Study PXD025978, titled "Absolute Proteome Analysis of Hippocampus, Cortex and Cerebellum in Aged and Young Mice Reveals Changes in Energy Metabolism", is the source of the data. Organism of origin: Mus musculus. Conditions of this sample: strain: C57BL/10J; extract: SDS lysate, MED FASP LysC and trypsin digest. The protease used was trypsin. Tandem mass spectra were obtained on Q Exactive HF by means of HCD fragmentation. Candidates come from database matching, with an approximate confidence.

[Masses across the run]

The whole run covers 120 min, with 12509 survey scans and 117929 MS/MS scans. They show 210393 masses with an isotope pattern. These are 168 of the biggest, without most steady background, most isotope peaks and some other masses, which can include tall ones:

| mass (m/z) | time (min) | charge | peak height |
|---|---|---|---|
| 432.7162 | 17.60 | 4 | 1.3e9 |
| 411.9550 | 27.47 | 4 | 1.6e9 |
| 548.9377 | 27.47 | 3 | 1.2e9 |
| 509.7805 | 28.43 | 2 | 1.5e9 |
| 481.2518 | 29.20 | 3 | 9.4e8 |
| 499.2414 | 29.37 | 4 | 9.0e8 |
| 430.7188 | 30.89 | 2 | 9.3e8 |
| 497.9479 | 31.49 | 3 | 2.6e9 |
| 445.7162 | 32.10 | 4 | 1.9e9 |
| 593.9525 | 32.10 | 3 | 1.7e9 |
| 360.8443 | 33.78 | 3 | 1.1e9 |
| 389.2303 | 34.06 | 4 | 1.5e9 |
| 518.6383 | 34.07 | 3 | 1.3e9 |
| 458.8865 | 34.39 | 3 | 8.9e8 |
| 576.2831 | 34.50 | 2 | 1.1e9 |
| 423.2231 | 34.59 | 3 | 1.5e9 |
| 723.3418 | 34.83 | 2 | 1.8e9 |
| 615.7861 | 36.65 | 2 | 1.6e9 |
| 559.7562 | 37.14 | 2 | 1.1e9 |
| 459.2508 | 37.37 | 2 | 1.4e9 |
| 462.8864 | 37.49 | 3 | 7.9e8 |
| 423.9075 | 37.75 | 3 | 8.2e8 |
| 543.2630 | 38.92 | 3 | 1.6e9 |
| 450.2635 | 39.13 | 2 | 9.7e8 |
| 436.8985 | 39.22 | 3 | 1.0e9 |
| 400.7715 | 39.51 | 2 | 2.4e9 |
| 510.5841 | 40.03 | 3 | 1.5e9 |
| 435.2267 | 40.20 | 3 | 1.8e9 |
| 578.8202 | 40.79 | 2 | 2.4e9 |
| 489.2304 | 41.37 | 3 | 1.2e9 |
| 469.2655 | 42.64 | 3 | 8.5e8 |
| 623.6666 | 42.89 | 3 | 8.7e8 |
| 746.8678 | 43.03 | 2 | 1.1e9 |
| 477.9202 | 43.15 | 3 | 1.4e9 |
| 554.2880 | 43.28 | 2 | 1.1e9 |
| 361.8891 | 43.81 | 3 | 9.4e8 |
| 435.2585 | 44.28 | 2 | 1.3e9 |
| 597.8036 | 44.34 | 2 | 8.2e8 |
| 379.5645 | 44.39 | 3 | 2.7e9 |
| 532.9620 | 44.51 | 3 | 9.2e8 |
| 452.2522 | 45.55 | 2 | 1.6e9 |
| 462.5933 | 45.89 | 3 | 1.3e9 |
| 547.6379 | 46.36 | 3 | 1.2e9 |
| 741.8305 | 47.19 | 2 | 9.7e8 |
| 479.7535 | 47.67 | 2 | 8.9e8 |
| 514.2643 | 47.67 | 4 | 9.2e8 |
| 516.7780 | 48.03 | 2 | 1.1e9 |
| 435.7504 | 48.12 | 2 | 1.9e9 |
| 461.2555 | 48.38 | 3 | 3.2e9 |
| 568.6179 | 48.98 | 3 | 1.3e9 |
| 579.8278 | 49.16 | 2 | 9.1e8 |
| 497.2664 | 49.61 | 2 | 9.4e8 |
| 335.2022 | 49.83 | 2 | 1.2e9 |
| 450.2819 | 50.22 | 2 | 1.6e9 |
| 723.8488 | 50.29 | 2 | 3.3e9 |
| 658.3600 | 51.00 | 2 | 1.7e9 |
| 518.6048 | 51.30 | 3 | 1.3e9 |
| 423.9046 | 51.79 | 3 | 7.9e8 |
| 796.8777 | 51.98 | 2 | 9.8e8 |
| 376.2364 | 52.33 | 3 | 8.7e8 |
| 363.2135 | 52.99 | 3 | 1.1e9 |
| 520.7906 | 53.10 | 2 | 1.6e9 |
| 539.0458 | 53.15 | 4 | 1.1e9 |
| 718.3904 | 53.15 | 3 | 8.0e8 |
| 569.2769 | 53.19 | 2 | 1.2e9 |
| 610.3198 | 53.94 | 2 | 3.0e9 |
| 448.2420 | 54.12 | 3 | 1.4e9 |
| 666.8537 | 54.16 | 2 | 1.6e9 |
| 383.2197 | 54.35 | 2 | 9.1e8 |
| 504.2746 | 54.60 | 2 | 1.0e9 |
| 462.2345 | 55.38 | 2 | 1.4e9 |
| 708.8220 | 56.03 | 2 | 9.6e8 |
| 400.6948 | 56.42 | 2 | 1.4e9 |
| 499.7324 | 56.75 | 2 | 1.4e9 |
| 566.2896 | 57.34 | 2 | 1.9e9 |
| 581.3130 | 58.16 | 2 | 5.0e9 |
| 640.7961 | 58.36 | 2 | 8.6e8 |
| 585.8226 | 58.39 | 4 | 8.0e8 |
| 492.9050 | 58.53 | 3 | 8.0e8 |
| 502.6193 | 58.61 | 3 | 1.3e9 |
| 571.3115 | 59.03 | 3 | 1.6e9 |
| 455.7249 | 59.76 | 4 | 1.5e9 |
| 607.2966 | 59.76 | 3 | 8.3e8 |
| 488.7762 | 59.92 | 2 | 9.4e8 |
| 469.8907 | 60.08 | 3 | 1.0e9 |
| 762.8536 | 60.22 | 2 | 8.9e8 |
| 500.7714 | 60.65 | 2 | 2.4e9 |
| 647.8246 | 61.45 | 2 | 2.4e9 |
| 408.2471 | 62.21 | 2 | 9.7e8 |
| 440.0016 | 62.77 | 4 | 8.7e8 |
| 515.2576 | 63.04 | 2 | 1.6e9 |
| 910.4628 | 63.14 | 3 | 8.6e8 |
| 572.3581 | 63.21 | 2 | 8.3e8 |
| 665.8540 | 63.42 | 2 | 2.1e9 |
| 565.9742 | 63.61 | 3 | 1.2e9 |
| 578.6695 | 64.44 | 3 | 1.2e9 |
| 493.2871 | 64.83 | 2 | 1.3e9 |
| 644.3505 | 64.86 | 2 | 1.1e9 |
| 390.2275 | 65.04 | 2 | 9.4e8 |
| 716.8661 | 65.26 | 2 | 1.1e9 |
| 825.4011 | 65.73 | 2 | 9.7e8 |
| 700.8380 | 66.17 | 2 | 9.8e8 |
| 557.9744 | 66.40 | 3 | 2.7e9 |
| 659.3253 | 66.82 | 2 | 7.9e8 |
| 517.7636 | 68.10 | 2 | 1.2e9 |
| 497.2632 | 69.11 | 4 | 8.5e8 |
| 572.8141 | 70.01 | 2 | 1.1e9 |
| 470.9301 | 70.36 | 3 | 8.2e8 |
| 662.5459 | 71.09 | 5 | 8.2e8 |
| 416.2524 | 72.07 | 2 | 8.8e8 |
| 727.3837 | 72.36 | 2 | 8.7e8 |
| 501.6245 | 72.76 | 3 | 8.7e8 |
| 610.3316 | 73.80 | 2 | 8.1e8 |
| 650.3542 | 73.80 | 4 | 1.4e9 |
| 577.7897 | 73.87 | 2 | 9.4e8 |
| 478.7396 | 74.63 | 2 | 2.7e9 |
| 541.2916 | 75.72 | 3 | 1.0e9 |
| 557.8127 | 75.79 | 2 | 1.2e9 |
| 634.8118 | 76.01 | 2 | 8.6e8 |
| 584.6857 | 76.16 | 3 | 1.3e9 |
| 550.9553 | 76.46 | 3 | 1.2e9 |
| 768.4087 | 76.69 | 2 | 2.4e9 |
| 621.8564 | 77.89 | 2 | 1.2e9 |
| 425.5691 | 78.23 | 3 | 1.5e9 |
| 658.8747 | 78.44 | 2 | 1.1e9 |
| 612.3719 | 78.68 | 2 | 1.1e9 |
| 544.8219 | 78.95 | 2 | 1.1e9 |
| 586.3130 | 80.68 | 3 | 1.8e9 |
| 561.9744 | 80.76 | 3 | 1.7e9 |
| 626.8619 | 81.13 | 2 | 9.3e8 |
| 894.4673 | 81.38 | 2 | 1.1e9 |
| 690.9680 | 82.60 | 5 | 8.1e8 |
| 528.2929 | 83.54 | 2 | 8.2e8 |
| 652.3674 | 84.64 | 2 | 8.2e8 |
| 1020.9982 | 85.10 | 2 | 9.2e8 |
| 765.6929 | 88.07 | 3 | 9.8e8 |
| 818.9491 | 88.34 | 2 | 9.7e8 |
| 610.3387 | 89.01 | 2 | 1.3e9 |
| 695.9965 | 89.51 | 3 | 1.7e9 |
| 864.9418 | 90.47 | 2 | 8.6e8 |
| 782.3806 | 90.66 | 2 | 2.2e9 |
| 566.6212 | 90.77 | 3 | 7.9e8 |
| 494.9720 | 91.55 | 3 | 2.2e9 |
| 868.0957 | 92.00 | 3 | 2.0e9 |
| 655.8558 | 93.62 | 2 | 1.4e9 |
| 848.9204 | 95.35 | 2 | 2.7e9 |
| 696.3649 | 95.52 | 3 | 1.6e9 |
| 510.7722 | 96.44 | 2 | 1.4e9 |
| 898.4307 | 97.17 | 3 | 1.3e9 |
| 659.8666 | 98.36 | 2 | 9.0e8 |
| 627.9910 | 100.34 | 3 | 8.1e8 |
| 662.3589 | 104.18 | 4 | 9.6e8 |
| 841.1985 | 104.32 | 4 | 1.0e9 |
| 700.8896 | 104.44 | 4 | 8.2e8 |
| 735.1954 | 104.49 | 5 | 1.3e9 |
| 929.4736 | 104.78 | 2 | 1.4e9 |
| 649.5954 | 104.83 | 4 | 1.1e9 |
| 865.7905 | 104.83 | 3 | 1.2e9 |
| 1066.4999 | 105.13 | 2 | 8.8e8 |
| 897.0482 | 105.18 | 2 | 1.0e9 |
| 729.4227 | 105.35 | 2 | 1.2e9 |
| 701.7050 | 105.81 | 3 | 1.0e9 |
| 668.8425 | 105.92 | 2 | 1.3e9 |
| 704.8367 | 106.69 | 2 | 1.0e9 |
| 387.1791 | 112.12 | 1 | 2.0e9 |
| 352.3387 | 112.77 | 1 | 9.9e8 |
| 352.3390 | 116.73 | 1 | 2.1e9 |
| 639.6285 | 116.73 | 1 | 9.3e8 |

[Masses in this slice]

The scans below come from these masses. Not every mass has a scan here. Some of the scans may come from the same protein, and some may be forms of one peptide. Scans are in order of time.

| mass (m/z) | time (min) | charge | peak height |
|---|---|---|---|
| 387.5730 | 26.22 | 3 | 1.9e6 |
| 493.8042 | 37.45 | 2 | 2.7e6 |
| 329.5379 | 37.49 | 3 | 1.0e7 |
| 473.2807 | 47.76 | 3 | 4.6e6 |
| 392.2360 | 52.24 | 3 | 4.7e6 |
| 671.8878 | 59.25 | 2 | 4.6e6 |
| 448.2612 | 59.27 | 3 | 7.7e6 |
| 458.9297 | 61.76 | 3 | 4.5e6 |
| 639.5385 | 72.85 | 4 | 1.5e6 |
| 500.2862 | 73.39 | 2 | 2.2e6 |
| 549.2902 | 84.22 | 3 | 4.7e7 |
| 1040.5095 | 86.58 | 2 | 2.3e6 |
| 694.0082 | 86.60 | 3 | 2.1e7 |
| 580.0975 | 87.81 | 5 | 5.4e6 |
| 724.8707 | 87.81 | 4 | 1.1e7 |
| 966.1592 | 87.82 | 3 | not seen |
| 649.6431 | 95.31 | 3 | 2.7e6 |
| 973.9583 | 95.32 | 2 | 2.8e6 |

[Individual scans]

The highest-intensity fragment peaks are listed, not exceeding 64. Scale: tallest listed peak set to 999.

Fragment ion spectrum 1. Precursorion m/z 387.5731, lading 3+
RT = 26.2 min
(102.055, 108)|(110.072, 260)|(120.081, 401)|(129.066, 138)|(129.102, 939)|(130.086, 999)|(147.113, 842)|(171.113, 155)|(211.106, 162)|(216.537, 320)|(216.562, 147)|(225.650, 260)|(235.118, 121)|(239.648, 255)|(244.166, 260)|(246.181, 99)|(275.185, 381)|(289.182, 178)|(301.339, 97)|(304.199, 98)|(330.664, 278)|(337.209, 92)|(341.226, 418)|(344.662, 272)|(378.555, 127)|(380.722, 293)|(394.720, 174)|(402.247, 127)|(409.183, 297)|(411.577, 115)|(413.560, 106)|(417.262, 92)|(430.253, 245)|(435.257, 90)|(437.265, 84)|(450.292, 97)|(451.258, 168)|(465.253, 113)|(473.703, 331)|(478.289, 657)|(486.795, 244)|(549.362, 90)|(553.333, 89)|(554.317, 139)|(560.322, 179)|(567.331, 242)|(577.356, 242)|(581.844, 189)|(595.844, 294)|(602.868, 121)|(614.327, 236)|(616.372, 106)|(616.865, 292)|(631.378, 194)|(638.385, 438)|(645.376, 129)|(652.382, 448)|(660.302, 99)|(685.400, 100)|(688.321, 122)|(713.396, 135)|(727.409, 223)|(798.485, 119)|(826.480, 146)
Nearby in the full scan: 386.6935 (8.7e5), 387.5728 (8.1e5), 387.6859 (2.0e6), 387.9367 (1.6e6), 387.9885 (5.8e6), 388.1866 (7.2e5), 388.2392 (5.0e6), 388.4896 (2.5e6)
Fragment matches: 110.072 = imm H | 120.081 = imm F | 129.102 = y1-H2O | 130.086 = y1-NH3 | 147.113 = y1 | 304.199 = y5++ | 394.720 = b6++ | 417.262 = b3 | 451.258 = b7++ | 554.317 = b4
Candidate: LFRHPHIIK
P(correct): 0.98
Source protein: 5'-AMP-activated protein kinase catalytic subunit alpha-1 (Prkaa1, Q5EG47) (or a close relative)

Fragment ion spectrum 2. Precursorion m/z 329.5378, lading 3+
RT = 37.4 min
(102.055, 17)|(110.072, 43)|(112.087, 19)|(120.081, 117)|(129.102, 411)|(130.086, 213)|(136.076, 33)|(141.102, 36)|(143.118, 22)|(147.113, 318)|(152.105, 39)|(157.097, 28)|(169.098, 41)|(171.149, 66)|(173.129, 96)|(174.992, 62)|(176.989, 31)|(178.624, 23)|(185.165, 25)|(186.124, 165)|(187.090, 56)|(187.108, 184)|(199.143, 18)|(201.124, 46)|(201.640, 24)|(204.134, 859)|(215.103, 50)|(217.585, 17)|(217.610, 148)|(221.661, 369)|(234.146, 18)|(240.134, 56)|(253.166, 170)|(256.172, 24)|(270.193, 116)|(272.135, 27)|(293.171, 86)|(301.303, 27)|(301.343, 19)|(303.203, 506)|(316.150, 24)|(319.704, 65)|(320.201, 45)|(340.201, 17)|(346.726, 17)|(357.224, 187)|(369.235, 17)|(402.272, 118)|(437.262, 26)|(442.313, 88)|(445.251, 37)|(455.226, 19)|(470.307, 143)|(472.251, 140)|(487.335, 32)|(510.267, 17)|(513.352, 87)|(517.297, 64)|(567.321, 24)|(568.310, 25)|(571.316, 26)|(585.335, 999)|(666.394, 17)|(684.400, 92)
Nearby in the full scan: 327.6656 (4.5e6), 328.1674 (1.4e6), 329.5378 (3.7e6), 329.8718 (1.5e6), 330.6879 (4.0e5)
Fragment matches: 112.087 = imm R-NH3 | 129.102 = y1-H2O | 130.086 = y1-NH3 | 147.113 = y1 | 152.105 = y3++ | 157.097 = int VG | 171.149 = int VV-CO | 173.129 = int SL-CO | 186.124 = y2-H2O | 187.108 = y2-NH3 | 199.143 = int VV | 201.124 = int SL | 201.640 = y4++ | 204.134 = y2 | 215.103 = int DV | 253.166 = b2-NH3 | 270.193 = b2 | 293.171 = b5++ | 303.203 = y3 | 316.150 = int SLD | 340.201 = b3-NH3 | 357.224 = b3 | 402.272 = y4 | 437.262 = y8++ | 442.313 = a4 | 470.307 = b4 | 472.251 = int RSLD | 517.297 = y5 | 567.321 = b5-H2O | 568.310 = b5-NH3 | 585.335 = b5 | 666.394 = b6-H2O | 684.400 = b6
Candidate: IRSLDVVGK
P(correct): 0.99
Source protein: 5'-AMP-activated protein kinase catalytic subunit alpha-1 (Prkaa1, Q5EG47) (or a close relative)

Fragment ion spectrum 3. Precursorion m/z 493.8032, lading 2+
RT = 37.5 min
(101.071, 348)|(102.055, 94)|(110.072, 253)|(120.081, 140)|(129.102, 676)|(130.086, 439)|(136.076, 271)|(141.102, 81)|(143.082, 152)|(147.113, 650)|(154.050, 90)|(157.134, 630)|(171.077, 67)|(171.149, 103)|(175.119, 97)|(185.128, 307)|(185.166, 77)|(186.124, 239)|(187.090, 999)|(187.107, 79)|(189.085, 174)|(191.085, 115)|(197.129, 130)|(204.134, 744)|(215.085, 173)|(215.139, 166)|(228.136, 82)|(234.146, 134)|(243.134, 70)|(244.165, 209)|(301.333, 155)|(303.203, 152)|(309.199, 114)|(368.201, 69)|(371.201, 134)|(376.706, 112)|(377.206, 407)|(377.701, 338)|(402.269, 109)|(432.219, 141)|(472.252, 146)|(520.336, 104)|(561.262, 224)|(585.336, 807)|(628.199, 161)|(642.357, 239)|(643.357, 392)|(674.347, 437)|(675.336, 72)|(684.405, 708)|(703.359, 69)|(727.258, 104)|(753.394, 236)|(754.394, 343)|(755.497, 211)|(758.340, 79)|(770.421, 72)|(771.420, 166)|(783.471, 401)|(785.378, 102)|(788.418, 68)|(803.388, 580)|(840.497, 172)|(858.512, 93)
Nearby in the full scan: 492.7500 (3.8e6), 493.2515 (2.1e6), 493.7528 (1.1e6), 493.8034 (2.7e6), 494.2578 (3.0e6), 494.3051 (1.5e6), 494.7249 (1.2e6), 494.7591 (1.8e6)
Same neutral mass as scan 2, in a different charge state and at about the same time. Shared peaks include that scan's b5, b6, y1, y2, y3 and y4.
Fragment matches: 129.102 = y1-H2O | 130.086 = y1-NH3 | 147.113 = y1 | 186.124 = y2-H2O | 187.107 = y2-NH3 | 204.134 = y2 | 303.203 = y3 | 402.269 = y4 | 472.252 = int RSLD | 585.336 = b5 | 684.405 = b6 | 783.471 = b7 | 840.497 = b8
Candidate: IRSLDVVGK
P(correct): 0.99
Source protein: 5'-AMP-activated protein kinase catalytic subunit alpha-1 (Prkaa1, Q5EG47) (or a close relative)
Probable co-eluting peptide: ALELEQER (2+), giving 175.119 = y1 | 185.128 = b2 | 432.219 = y3 | 561.262 = y4 | 674.347 = y5 | 803.388 = y6

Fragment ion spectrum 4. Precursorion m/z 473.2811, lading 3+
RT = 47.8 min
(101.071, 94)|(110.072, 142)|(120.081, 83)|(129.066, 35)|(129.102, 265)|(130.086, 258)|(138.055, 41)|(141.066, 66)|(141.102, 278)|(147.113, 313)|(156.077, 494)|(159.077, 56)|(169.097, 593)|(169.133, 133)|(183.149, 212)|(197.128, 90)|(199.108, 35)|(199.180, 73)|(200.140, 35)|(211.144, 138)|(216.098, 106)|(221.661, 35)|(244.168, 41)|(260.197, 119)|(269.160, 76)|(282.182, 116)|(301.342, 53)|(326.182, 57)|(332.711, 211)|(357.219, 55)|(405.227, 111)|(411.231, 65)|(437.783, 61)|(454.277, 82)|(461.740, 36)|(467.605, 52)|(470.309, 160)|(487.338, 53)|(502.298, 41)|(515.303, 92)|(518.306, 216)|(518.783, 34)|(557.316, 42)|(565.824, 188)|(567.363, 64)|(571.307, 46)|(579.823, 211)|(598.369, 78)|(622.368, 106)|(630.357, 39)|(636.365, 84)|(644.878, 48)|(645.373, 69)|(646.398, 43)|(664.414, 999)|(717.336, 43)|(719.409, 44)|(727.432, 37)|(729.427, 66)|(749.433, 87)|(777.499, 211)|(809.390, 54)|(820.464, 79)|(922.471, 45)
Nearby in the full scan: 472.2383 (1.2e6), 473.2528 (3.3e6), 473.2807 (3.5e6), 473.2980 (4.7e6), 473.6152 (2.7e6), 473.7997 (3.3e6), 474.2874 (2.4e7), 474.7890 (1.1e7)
Fragment matches: 101.071 = imm Q | 120.081 = imm F | 129.102 = y1-H2O | 130.086 = y1-NH3 | 147.113 = y1 | 260.197 = y2 | 467.605 = precursor-NH3+++ | 470.309 = b4 | 515.303 = b9++ | 571.307 = b10-NH3++ | 579.823 = b10++ | 598.369 = b5 | 636.365 = b11++ | 749.433 = y6 | 820.464 = y7
Candidate: SRLLQAGFRELK
P(correct): 0.99
Source protein: Aspartyl aminopeptidase (Dnpep, Q9Z2W0)
Probable co-eluting peptide: APLPLGHIK (2+), giving 169.097 = b2 | 282.182 = b3 | 454.277 = y4 | 567.363 = y5 | 664.414 = y6 | 777.499 = y7

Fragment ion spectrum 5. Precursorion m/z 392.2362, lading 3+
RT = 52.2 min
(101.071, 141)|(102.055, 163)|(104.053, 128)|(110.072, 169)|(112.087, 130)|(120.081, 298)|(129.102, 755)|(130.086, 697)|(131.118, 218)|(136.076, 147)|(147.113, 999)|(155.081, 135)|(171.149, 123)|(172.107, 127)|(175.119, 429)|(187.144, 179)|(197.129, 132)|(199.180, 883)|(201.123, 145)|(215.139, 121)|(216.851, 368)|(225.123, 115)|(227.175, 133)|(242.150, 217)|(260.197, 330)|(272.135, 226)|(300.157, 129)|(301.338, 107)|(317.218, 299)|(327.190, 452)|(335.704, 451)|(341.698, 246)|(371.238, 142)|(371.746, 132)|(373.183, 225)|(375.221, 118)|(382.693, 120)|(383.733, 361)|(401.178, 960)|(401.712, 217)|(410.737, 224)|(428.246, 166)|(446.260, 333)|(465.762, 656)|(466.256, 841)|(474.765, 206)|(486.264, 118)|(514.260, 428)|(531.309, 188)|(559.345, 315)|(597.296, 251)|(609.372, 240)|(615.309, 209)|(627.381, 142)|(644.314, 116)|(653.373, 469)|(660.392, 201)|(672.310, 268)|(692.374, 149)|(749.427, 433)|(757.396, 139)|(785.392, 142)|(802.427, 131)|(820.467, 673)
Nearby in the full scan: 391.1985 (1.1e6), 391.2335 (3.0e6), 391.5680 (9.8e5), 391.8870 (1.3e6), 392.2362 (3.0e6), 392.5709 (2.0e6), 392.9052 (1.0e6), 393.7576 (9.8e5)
Relative to scan 4, the neutral mass is about 243.13 Da lighter. The peaks in common include scan 4's y1, y2, y6 and y7. Moved by the same mass: scan 4's b4 to 227.175 (b2 here).
Fragment matches: 101.071 = imm Q | 102.055 = imm E | 112.087 = imm R-NH3 | 120.081 = imm F | 129.102 = y1-H2O | 130.086 = y1-NH3 | 147.113 = y1 | 199.180 = a2 | 227.175 = b2 | 260.197 = y2 | 375.221 = y6++ | 410.737 = y7++ | 465.762 = y8-H2O++ | 466.256 = y8-NH3++ | 474.765 = y8++ | 531.309 = y9++ | 749.427 = y6 | 820.467 = y7
Candidate: LLQAGFRELK
P(correct): 0.99
Source protein: Aspartyl aminopeptidase (Dnpep, Q9Z2W0)
Probable co-eluting peptide: RDELTLEGIK (3+), giving 272.135 = b2 | 317.218 = y3 | 401.178 = b3 | 446.260 = y4 | 514.260 = b4 | 559.345 = y5 | 615.309 = b5 | 660.392 = y6

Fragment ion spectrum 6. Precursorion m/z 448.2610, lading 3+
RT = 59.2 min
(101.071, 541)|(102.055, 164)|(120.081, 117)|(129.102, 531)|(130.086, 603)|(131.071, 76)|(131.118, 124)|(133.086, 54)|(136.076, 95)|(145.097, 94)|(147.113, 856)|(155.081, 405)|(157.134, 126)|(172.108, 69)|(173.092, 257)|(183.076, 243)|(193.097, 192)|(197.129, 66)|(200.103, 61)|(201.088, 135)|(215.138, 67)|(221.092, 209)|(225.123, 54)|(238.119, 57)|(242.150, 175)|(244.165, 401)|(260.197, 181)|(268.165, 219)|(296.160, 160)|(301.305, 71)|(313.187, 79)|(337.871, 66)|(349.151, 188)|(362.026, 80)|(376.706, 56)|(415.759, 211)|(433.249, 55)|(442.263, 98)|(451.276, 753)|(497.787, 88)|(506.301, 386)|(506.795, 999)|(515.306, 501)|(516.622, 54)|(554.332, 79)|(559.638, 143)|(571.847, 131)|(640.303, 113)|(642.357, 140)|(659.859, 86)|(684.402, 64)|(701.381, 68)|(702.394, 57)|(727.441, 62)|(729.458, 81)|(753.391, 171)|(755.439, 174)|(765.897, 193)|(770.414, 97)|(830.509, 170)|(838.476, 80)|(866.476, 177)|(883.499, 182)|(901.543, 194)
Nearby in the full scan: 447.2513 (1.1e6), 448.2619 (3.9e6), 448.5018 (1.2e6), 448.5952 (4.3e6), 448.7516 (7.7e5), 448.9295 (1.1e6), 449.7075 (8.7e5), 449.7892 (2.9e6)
Fragment matches: 101.071 = imm Q | 102.055 = a1 | 129.102 = y1-H2O | 130.086 = y1-NH3 | 147.113 = y1 | 172.108 = int QA-CO | 173.092 = a2 | 183.076 = b2-H2O | 200.103 = int QA | 201.088 = b2 | 242.150 = int IQ | 260.197 = y2 | 296.160 = b3-H2O | 313.187 = int AIQ | 415.759 = y7++ | 451.276 = y8++ | 506.301 = y9-H2O++ | 506.795 = y9-NH3++ | 515.306 = y9++ | 571.847 = y10++ | 729.458 = y6 | 830.509 = y7 | 901.543 = y8
Candidate: EAIQATARELLK
P(correct): 0.99
Source protein: Aspartyl aminopeptidase (Dnpep, Q9Z2W0)

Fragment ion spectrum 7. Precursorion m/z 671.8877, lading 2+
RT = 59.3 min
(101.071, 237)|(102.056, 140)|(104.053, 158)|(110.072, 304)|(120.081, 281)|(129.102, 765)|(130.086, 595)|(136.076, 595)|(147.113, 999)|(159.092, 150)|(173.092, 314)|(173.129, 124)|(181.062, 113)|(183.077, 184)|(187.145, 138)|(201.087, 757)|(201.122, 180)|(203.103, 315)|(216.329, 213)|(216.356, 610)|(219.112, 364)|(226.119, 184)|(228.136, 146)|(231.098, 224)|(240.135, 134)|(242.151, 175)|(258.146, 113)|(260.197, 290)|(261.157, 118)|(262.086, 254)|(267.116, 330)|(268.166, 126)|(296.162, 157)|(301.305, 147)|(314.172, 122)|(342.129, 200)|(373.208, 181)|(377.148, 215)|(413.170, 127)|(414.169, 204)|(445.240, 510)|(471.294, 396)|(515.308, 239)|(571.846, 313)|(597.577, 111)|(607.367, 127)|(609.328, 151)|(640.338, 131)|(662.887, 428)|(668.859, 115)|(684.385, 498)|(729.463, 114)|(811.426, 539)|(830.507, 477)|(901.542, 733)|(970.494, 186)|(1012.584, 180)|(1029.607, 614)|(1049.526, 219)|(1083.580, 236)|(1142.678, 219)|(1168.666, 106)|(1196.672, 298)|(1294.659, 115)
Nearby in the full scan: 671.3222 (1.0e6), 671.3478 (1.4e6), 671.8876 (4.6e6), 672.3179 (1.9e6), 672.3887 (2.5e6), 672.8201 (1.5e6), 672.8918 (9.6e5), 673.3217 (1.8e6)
Same neutral mass as scan 6, in a different charge state and at about the same time. Recurring here: that scan's b2, y1, y2, y6, y7, y8, y9++ and y10++.
Fragment matches: 101.071 = imm Q | 102.056 = a1 | 129.102 = y1-H2O | 130.086 = y1-NH3 | 147.113 = y1 | 173.092 = a2 | 183.077 = b2-H2O | 201.087 = b2 | 242.151 = int IQ | 260.197 = y2 | 296.162 = b3-H2O | 314.172 = b3 | 515.308 = y9++ | 571.846 = y10++ | 607.367 = y11++ | 662.887 = precursor-H2O++ | 729.463 = y6 | 830.507 = y7 | 901.542 = y8 | 970.494 = b9 | 1012.584 = y9-NH3 | 1029.607 = y9 | 1083.580 = b10 | 1142.678 = y10 | 1168.666 = a11 | 1196.672 = b11
Candidate: EAIQATARELLK
P(correct): 0.99
Source protein: Aspartyl aminopeptidase (Dnpep, Q9Z2W0)

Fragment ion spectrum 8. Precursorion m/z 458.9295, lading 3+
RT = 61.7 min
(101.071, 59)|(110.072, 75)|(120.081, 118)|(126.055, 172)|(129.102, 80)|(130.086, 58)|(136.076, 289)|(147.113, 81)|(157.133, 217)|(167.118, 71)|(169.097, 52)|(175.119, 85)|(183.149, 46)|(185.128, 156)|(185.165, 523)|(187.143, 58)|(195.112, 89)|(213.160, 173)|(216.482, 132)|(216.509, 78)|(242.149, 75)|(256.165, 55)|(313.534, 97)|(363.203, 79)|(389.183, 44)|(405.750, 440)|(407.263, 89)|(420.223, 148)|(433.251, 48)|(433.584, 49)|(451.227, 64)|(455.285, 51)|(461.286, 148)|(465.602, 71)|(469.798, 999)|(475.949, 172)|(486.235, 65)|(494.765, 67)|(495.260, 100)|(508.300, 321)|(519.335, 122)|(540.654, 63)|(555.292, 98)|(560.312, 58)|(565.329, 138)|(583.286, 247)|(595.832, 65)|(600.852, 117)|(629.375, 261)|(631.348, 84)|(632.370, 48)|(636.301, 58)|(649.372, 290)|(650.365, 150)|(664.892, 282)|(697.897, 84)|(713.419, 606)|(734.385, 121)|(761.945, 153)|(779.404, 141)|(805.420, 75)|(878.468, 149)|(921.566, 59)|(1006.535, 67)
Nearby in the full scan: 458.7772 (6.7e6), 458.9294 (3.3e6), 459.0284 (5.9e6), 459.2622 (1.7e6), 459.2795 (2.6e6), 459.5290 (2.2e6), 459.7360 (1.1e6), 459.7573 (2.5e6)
Fragment matches: 101.071 = imm Q | 120.081 = imm F | 129.102 = y1-H2O | 130.086 = y1-NH3 | 147.113 = y1 | 157.133 = a2 | 167.118 = b2-H2O | 185.128 = b2 | 256.165 = b3 | 494.765 = y8-H2O++ | 495.260 = y8-NH3++ | 560.312 = y9++ | 595.832 = y10++ | 631.348 = y11++ | 650.365 = y5 | 779.404 = y6 | 878.468 = y7 | 1006.535 = y8
Candidate: IAALQVEFERAK
P(correct): 0.99
Source protein: Peroxisomal targeting signal 1 receptor (Pex5, O09012)

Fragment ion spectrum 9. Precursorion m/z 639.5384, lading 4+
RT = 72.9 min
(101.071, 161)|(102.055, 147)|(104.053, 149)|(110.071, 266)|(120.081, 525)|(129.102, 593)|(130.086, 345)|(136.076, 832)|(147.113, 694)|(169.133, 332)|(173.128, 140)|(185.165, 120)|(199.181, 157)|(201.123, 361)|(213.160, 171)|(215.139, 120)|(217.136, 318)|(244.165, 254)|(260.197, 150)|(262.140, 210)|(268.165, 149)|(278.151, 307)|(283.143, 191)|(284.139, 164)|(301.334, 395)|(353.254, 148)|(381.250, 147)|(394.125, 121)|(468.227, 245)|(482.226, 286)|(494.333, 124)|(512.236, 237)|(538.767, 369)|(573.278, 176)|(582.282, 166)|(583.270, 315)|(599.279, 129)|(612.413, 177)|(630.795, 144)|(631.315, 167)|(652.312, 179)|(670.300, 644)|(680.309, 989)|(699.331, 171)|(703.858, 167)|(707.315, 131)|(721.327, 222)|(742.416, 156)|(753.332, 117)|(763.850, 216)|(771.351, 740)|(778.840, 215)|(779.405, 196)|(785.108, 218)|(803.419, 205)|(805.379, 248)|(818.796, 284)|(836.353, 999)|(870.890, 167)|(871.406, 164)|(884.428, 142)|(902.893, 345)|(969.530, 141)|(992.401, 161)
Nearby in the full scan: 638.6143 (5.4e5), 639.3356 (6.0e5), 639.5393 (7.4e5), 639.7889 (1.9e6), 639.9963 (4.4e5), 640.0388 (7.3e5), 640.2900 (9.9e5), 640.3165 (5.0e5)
Fragment matches: 102.055 = imm E | 110.071 = imm H | 129.102 = y1-H2O | 130.086 = y1-NH3 | 136.076 = imm Y | 147.113 = y1 | 173.128 = int LS-CO | 201.123 = int LS | 215.139 = int LT | 262.140 = y2 | 284.139 = int PW | 394.125 = int DYD | 482.226 = b8++ | 512.236 = y4 | 538.767 = b9++ | 573.278 = b10-H2O++ | 582.282 = b10++ | 583.270 = y5 | 599.279 = int PWLSD | 630.795 = b11-H2O++ | 652.312 = a6 | 670.300 = y6 | 680.309 = b6 | 721.327 = b12++ | 771.351 = y7 | 778.840 = b13++ | 836.353 = b14++ | 884.428 = y8
Candidate: RDAEAHPWLSDYDDLTSASYDK
P(correct): 0.99
Source protein: Peroxisomal targeting signal 1 receptor (Pex5, O09012)

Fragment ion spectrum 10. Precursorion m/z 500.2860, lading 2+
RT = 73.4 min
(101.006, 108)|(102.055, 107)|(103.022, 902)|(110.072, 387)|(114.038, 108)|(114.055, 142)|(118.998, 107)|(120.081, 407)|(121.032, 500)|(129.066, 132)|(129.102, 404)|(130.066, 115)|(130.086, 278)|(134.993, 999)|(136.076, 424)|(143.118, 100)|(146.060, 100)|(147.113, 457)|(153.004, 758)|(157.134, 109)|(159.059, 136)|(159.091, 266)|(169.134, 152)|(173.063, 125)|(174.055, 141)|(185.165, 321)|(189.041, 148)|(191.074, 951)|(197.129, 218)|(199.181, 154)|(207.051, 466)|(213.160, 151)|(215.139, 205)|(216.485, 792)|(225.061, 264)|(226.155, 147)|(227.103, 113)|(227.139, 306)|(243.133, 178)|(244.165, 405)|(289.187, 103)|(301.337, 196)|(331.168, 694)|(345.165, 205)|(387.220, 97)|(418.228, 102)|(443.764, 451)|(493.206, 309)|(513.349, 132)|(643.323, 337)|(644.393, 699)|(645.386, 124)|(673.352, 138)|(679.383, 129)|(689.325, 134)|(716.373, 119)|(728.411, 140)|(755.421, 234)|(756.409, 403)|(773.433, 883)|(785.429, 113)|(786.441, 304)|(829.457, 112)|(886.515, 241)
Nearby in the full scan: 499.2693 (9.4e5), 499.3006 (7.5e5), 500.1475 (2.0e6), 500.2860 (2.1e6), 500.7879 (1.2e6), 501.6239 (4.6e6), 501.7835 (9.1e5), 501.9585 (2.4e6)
Fragment matches: 102.055 = imm E | 114.055 = b1 | 129.102 = y1-H2O | 130.086 = y1-NH3 | 147.113 = y1 | 226.155 = y2-H2O | 227.139 = b2 | 244.165 = y2 | 387.220 = y6++ | 418.228 = b7-H2O++ | 443.764 = y7++ | 513.349 = y4 | 643.323 = b5 | 644.393 = y5 | 728.411 = a6 | 755.421 = y6-H2O | 756.409 = b6 | 773.433 = y6 | 886.515 = y7
Candidate: (ac)-ALEMRLPK
P(correct): 0.99
Source protein: Exosome complex component RRP4 (Exosc2, Q8VBV3)

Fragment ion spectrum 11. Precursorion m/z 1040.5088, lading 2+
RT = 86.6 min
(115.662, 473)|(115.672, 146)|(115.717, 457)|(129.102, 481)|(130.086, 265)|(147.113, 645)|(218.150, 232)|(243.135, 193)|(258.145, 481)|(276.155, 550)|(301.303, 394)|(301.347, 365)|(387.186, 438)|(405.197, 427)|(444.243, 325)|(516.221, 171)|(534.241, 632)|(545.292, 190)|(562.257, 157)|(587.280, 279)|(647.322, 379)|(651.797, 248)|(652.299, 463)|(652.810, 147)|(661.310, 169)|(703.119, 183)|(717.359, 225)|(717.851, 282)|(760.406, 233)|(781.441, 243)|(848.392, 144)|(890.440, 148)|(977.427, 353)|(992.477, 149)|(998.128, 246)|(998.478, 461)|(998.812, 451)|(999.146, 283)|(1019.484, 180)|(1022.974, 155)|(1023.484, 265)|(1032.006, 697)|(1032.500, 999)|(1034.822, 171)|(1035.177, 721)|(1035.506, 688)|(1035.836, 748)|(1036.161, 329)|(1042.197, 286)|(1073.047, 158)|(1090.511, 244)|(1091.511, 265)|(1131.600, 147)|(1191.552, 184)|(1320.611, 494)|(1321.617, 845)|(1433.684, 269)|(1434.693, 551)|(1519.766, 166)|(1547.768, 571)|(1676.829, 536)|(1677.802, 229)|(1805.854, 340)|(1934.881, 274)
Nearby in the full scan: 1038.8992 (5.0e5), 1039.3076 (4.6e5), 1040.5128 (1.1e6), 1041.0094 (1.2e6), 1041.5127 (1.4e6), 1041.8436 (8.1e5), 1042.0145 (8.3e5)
Fragment matches: 129.102 = y1-H2O | 130.086 = y1-NH3 | 147.113 = y1 | 258.145 = y2-H2O | 276.155 = y2 | 387.186 = y3-H2O | 405.197 = y3 | 516.221 = y4-H2O | 534.241 = y4 | 562.257 = b4 | 587.280 = b10-H2O++ | 647.322 = y5 | 651.797 = b11-H2O++ | 652.299 = b11-NH3++ | 717.359 = b12++ | 760.406 = y6 | 848.392 = b7 | 977.427 = b8 | 1032.006 = precursor-NH3++ | 1032.500 = precursor-NH3++ isotope | 1090.511 = b9 | 1091.511 = b9 isotope | 1191.552 = b10 | 1320.611 = b11 | 1433.684 = b12
Candidate: RFEETGQELTELLEEEK
P(correct): 0.99
Source protein: ADP-ribosylation factor-like protein 3 (Arl3, Q9WUL7)

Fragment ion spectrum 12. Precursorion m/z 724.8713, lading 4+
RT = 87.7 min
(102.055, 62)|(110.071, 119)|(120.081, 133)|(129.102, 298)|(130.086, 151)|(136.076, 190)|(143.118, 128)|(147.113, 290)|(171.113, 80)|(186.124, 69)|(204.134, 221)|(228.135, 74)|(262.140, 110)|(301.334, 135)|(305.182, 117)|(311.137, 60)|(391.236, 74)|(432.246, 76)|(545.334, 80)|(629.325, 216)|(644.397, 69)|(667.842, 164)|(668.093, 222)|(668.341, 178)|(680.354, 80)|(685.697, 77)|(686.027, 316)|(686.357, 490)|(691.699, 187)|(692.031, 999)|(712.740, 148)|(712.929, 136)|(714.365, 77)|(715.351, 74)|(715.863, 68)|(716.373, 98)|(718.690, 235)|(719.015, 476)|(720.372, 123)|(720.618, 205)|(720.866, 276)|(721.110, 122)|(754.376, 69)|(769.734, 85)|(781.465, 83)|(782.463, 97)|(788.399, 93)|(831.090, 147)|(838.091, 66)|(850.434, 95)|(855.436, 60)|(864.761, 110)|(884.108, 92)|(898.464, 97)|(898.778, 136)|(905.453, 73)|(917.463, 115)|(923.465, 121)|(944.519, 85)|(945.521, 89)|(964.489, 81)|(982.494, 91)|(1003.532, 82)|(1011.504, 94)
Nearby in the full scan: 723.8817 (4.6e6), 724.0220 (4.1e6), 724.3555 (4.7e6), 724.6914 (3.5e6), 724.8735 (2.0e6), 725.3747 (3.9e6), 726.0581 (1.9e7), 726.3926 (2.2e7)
Fragment matches: 102.055 = imm E | 120.081 = imm F | 129.102 = y1-H2O | 130.086 = y1-NH3 | 136.076 = imm Y | 147.113 = y1 | 186.124 = y2-H2O | 204.134 = y2 | 305.182 = y3 | 629.325 = y16+++ | 667.842 = y23++++ | 668.093 = y23++++ isotope | 668.341 = y23++++ 2nd isotope | 720.372 = precursor-H2O++++ | 720.618 = precursor-NH3++++ | 720.866 = precursor-NH3++++ isotope | 754.376 = y7 | 788.399 = b20+++ | 831.090 = b21+++ | 838.091 = y22+++ | 850.434 = y8-NH3 | 864.761 = b22+++ | 898.464 = b23+++ | 917.463 = b24+++ | 1011.504 = b9
Candidate: IDRPEAISEERLREMFGLYGQTTGK
P(correct): 0.90
Source protein: Small COPII coat GTPase SAR1B (Sar1b, Q9CQC9)

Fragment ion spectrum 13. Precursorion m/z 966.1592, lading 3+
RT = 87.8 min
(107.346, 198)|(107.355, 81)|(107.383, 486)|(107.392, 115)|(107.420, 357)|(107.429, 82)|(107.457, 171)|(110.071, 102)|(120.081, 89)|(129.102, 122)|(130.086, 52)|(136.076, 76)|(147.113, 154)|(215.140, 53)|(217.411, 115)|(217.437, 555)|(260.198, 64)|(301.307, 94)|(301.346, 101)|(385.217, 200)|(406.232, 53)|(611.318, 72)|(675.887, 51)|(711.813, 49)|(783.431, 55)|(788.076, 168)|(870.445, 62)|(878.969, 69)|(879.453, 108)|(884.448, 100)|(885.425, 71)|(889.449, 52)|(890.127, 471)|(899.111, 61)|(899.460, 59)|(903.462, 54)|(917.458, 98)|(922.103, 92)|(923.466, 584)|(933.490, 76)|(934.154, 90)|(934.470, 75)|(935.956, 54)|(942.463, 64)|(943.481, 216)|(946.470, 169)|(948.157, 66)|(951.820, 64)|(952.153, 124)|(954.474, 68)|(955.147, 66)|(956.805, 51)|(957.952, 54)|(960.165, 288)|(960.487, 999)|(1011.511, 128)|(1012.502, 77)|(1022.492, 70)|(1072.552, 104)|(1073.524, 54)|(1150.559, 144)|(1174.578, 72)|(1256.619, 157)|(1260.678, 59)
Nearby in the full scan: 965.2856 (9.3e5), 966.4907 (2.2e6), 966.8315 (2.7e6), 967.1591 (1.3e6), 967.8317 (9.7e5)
Fragment matches: 120.081 = imm F | 129.102 = y1-H2O | 130.086 = y1-NH3 | 136.076 = imm Y | 147.113 = y1 | 385.217 = b3 | 406.232 = y4 | 611.318 = b5 | 783.431 = b13++ | 870.445 = y15-NH3++ | 878.969 = y15++ | 890.127 = y23+++ | 934.470 = y16-H2O++ | 943.481 = y16++ | 960.165 = precursor-H2O+++ | 960.487 = precursor-NH3+++ | 1011.511 = b9 | 1256.619 = y22++
Candidate: IDRPEAISEERLREMFGLYGQTTGK
P(correct): 0.90
Source protein: Small COPII coat GTPase SAR1B (Sar1b, Q9CQC9)

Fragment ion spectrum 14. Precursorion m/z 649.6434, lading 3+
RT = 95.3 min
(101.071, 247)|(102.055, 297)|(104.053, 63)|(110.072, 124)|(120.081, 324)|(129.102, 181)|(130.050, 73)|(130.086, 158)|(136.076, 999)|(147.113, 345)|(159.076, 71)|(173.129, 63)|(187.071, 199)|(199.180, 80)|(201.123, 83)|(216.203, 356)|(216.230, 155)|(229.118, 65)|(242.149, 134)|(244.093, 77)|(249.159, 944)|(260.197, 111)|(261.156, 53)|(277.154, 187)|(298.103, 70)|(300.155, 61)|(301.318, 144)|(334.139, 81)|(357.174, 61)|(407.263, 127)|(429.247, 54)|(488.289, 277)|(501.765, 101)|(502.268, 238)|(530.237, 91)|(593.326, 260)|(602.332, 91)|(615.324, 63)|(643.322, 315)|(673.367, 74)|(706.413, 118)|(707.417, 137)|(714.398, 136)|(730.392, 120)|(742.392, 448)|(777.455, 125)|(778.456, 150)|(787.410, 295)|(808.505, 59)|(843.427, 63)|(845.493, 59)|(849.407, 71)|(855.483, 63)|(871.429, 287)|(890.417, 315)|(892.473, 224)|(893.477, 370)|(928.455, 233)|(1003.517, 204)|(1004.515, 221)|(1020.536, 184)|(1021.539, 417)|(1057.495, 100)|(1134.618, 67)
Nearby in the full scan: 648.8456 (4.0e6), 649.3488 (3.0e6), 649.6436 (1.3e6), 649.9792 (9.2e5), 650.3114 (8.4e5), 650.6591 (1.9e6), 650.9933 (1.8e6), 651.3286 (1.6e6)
Fragment matches: 102.055 = imm E | 104.053 = imm M | 129.102 = y1-H2O | 130.086 = y1-NH3 | 147.113 = y1 | 488.289 = y4 | 530.237 = b4 | 602.332 = y5 | 615.324 = a5 | 643.322 = b5 | 673.367 = y6 | 714.398 = a6 | 730.392 = y7 | 742.392 = b6 | 787.410 = y8 | 871.429 = b7 | 890.417 = y9 | 928.455 = b8 | 1057.495 = b9
Candidate: (ac)-AMRELVEGECGGANPLMK
P(correct): 0.99
Source protein: Peroxisomal targeting signal 1 receptor (Pex5, O09012)
Probable co-eluting peptide: YLQDALGEFIK (2+), giving 260.197 = y2 | 277.154 = b2 | 407.263 = y3 | 593.326 = y5 | 706.413 = y6 | 892.473 = y8 | 1020.536 = y9

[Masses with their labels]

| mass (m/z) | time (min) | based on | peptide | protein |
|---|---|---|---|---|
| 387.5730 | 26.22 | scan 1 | LFRHPHIIK | Prkaa1 (or a close relative) |
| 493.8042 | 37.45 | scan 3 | IRSLDVVGK | Prkaa1 (or a close relative) |
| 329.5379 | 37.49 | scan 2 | IRSLDVVGK | Prkaa1 (or a close relative) |
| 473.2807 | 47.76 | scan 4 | SRLLQAGFRELK | Dnpep |
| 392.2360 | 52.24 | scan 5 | LLQAGFRELK | Dnpep |
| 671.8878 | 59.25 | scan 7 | EAIQATARELLK | Dnpep |
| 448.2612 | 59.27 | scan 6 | EAIQATARELLK | Dnpep |
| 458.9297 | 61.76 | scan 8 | IAALQVEFERAK | Pex5 |
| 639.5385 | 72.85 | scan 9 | RDAEAHPWLSDYDDLTSASYDK | Pex5 |
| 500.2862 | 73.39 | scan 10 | (ac)-ALEMRLPK | Exosc2 |
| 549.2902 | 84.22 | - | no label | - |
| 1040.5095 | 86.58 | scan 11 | RFEETGQELTELLEEEK | Arl3 |
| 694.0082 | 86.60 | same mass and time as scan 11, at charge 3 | RFEETGQELTELLEEEK | Arl3 |
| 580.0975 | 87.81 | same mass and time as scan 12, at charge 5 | IDRPEAISEERLREMFGLYGQTTGK | Sar1b |
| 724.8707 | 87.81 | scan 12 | IDRPEAISEERLREMFGLYGQTTGK | Sar1b |
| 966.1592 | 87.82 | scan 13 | IDRPEAISEERLREMFGLYGQTTGK | Sar1b |
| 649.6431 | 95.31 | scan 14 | (ac)-AMRELVEGECGGANPLMK | Pex5 |
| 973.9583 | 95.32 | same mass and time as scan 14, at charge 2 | (ac)-AMRELVEGECGGANPLMK | Pex5 |

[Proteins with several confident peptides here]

- Scans 1, 2 and 3: 2 peptides of 5'-AMP-activated protein kinase catalytic subunit alpha-1 (Prkaa1, Q5EG47). These scans cover residues 63-71 and 81-89 of its 559 residues. Each could also come from a close relative.
- Scans 4, 5, 6 and 7: 3 peptides of Aspartyl aminopeptidase (Dnpep, Q9Z2W0). These scans cover residues 10-21 and 38-49 of its 473 residues.
- Scans 8, 9 and 14: 3 peptides of Peroxisomal targeting signal 1 receptor (Pex5, O09012). These scans cover residues 2-19, 269-280 and 303-324 of its 639 residues.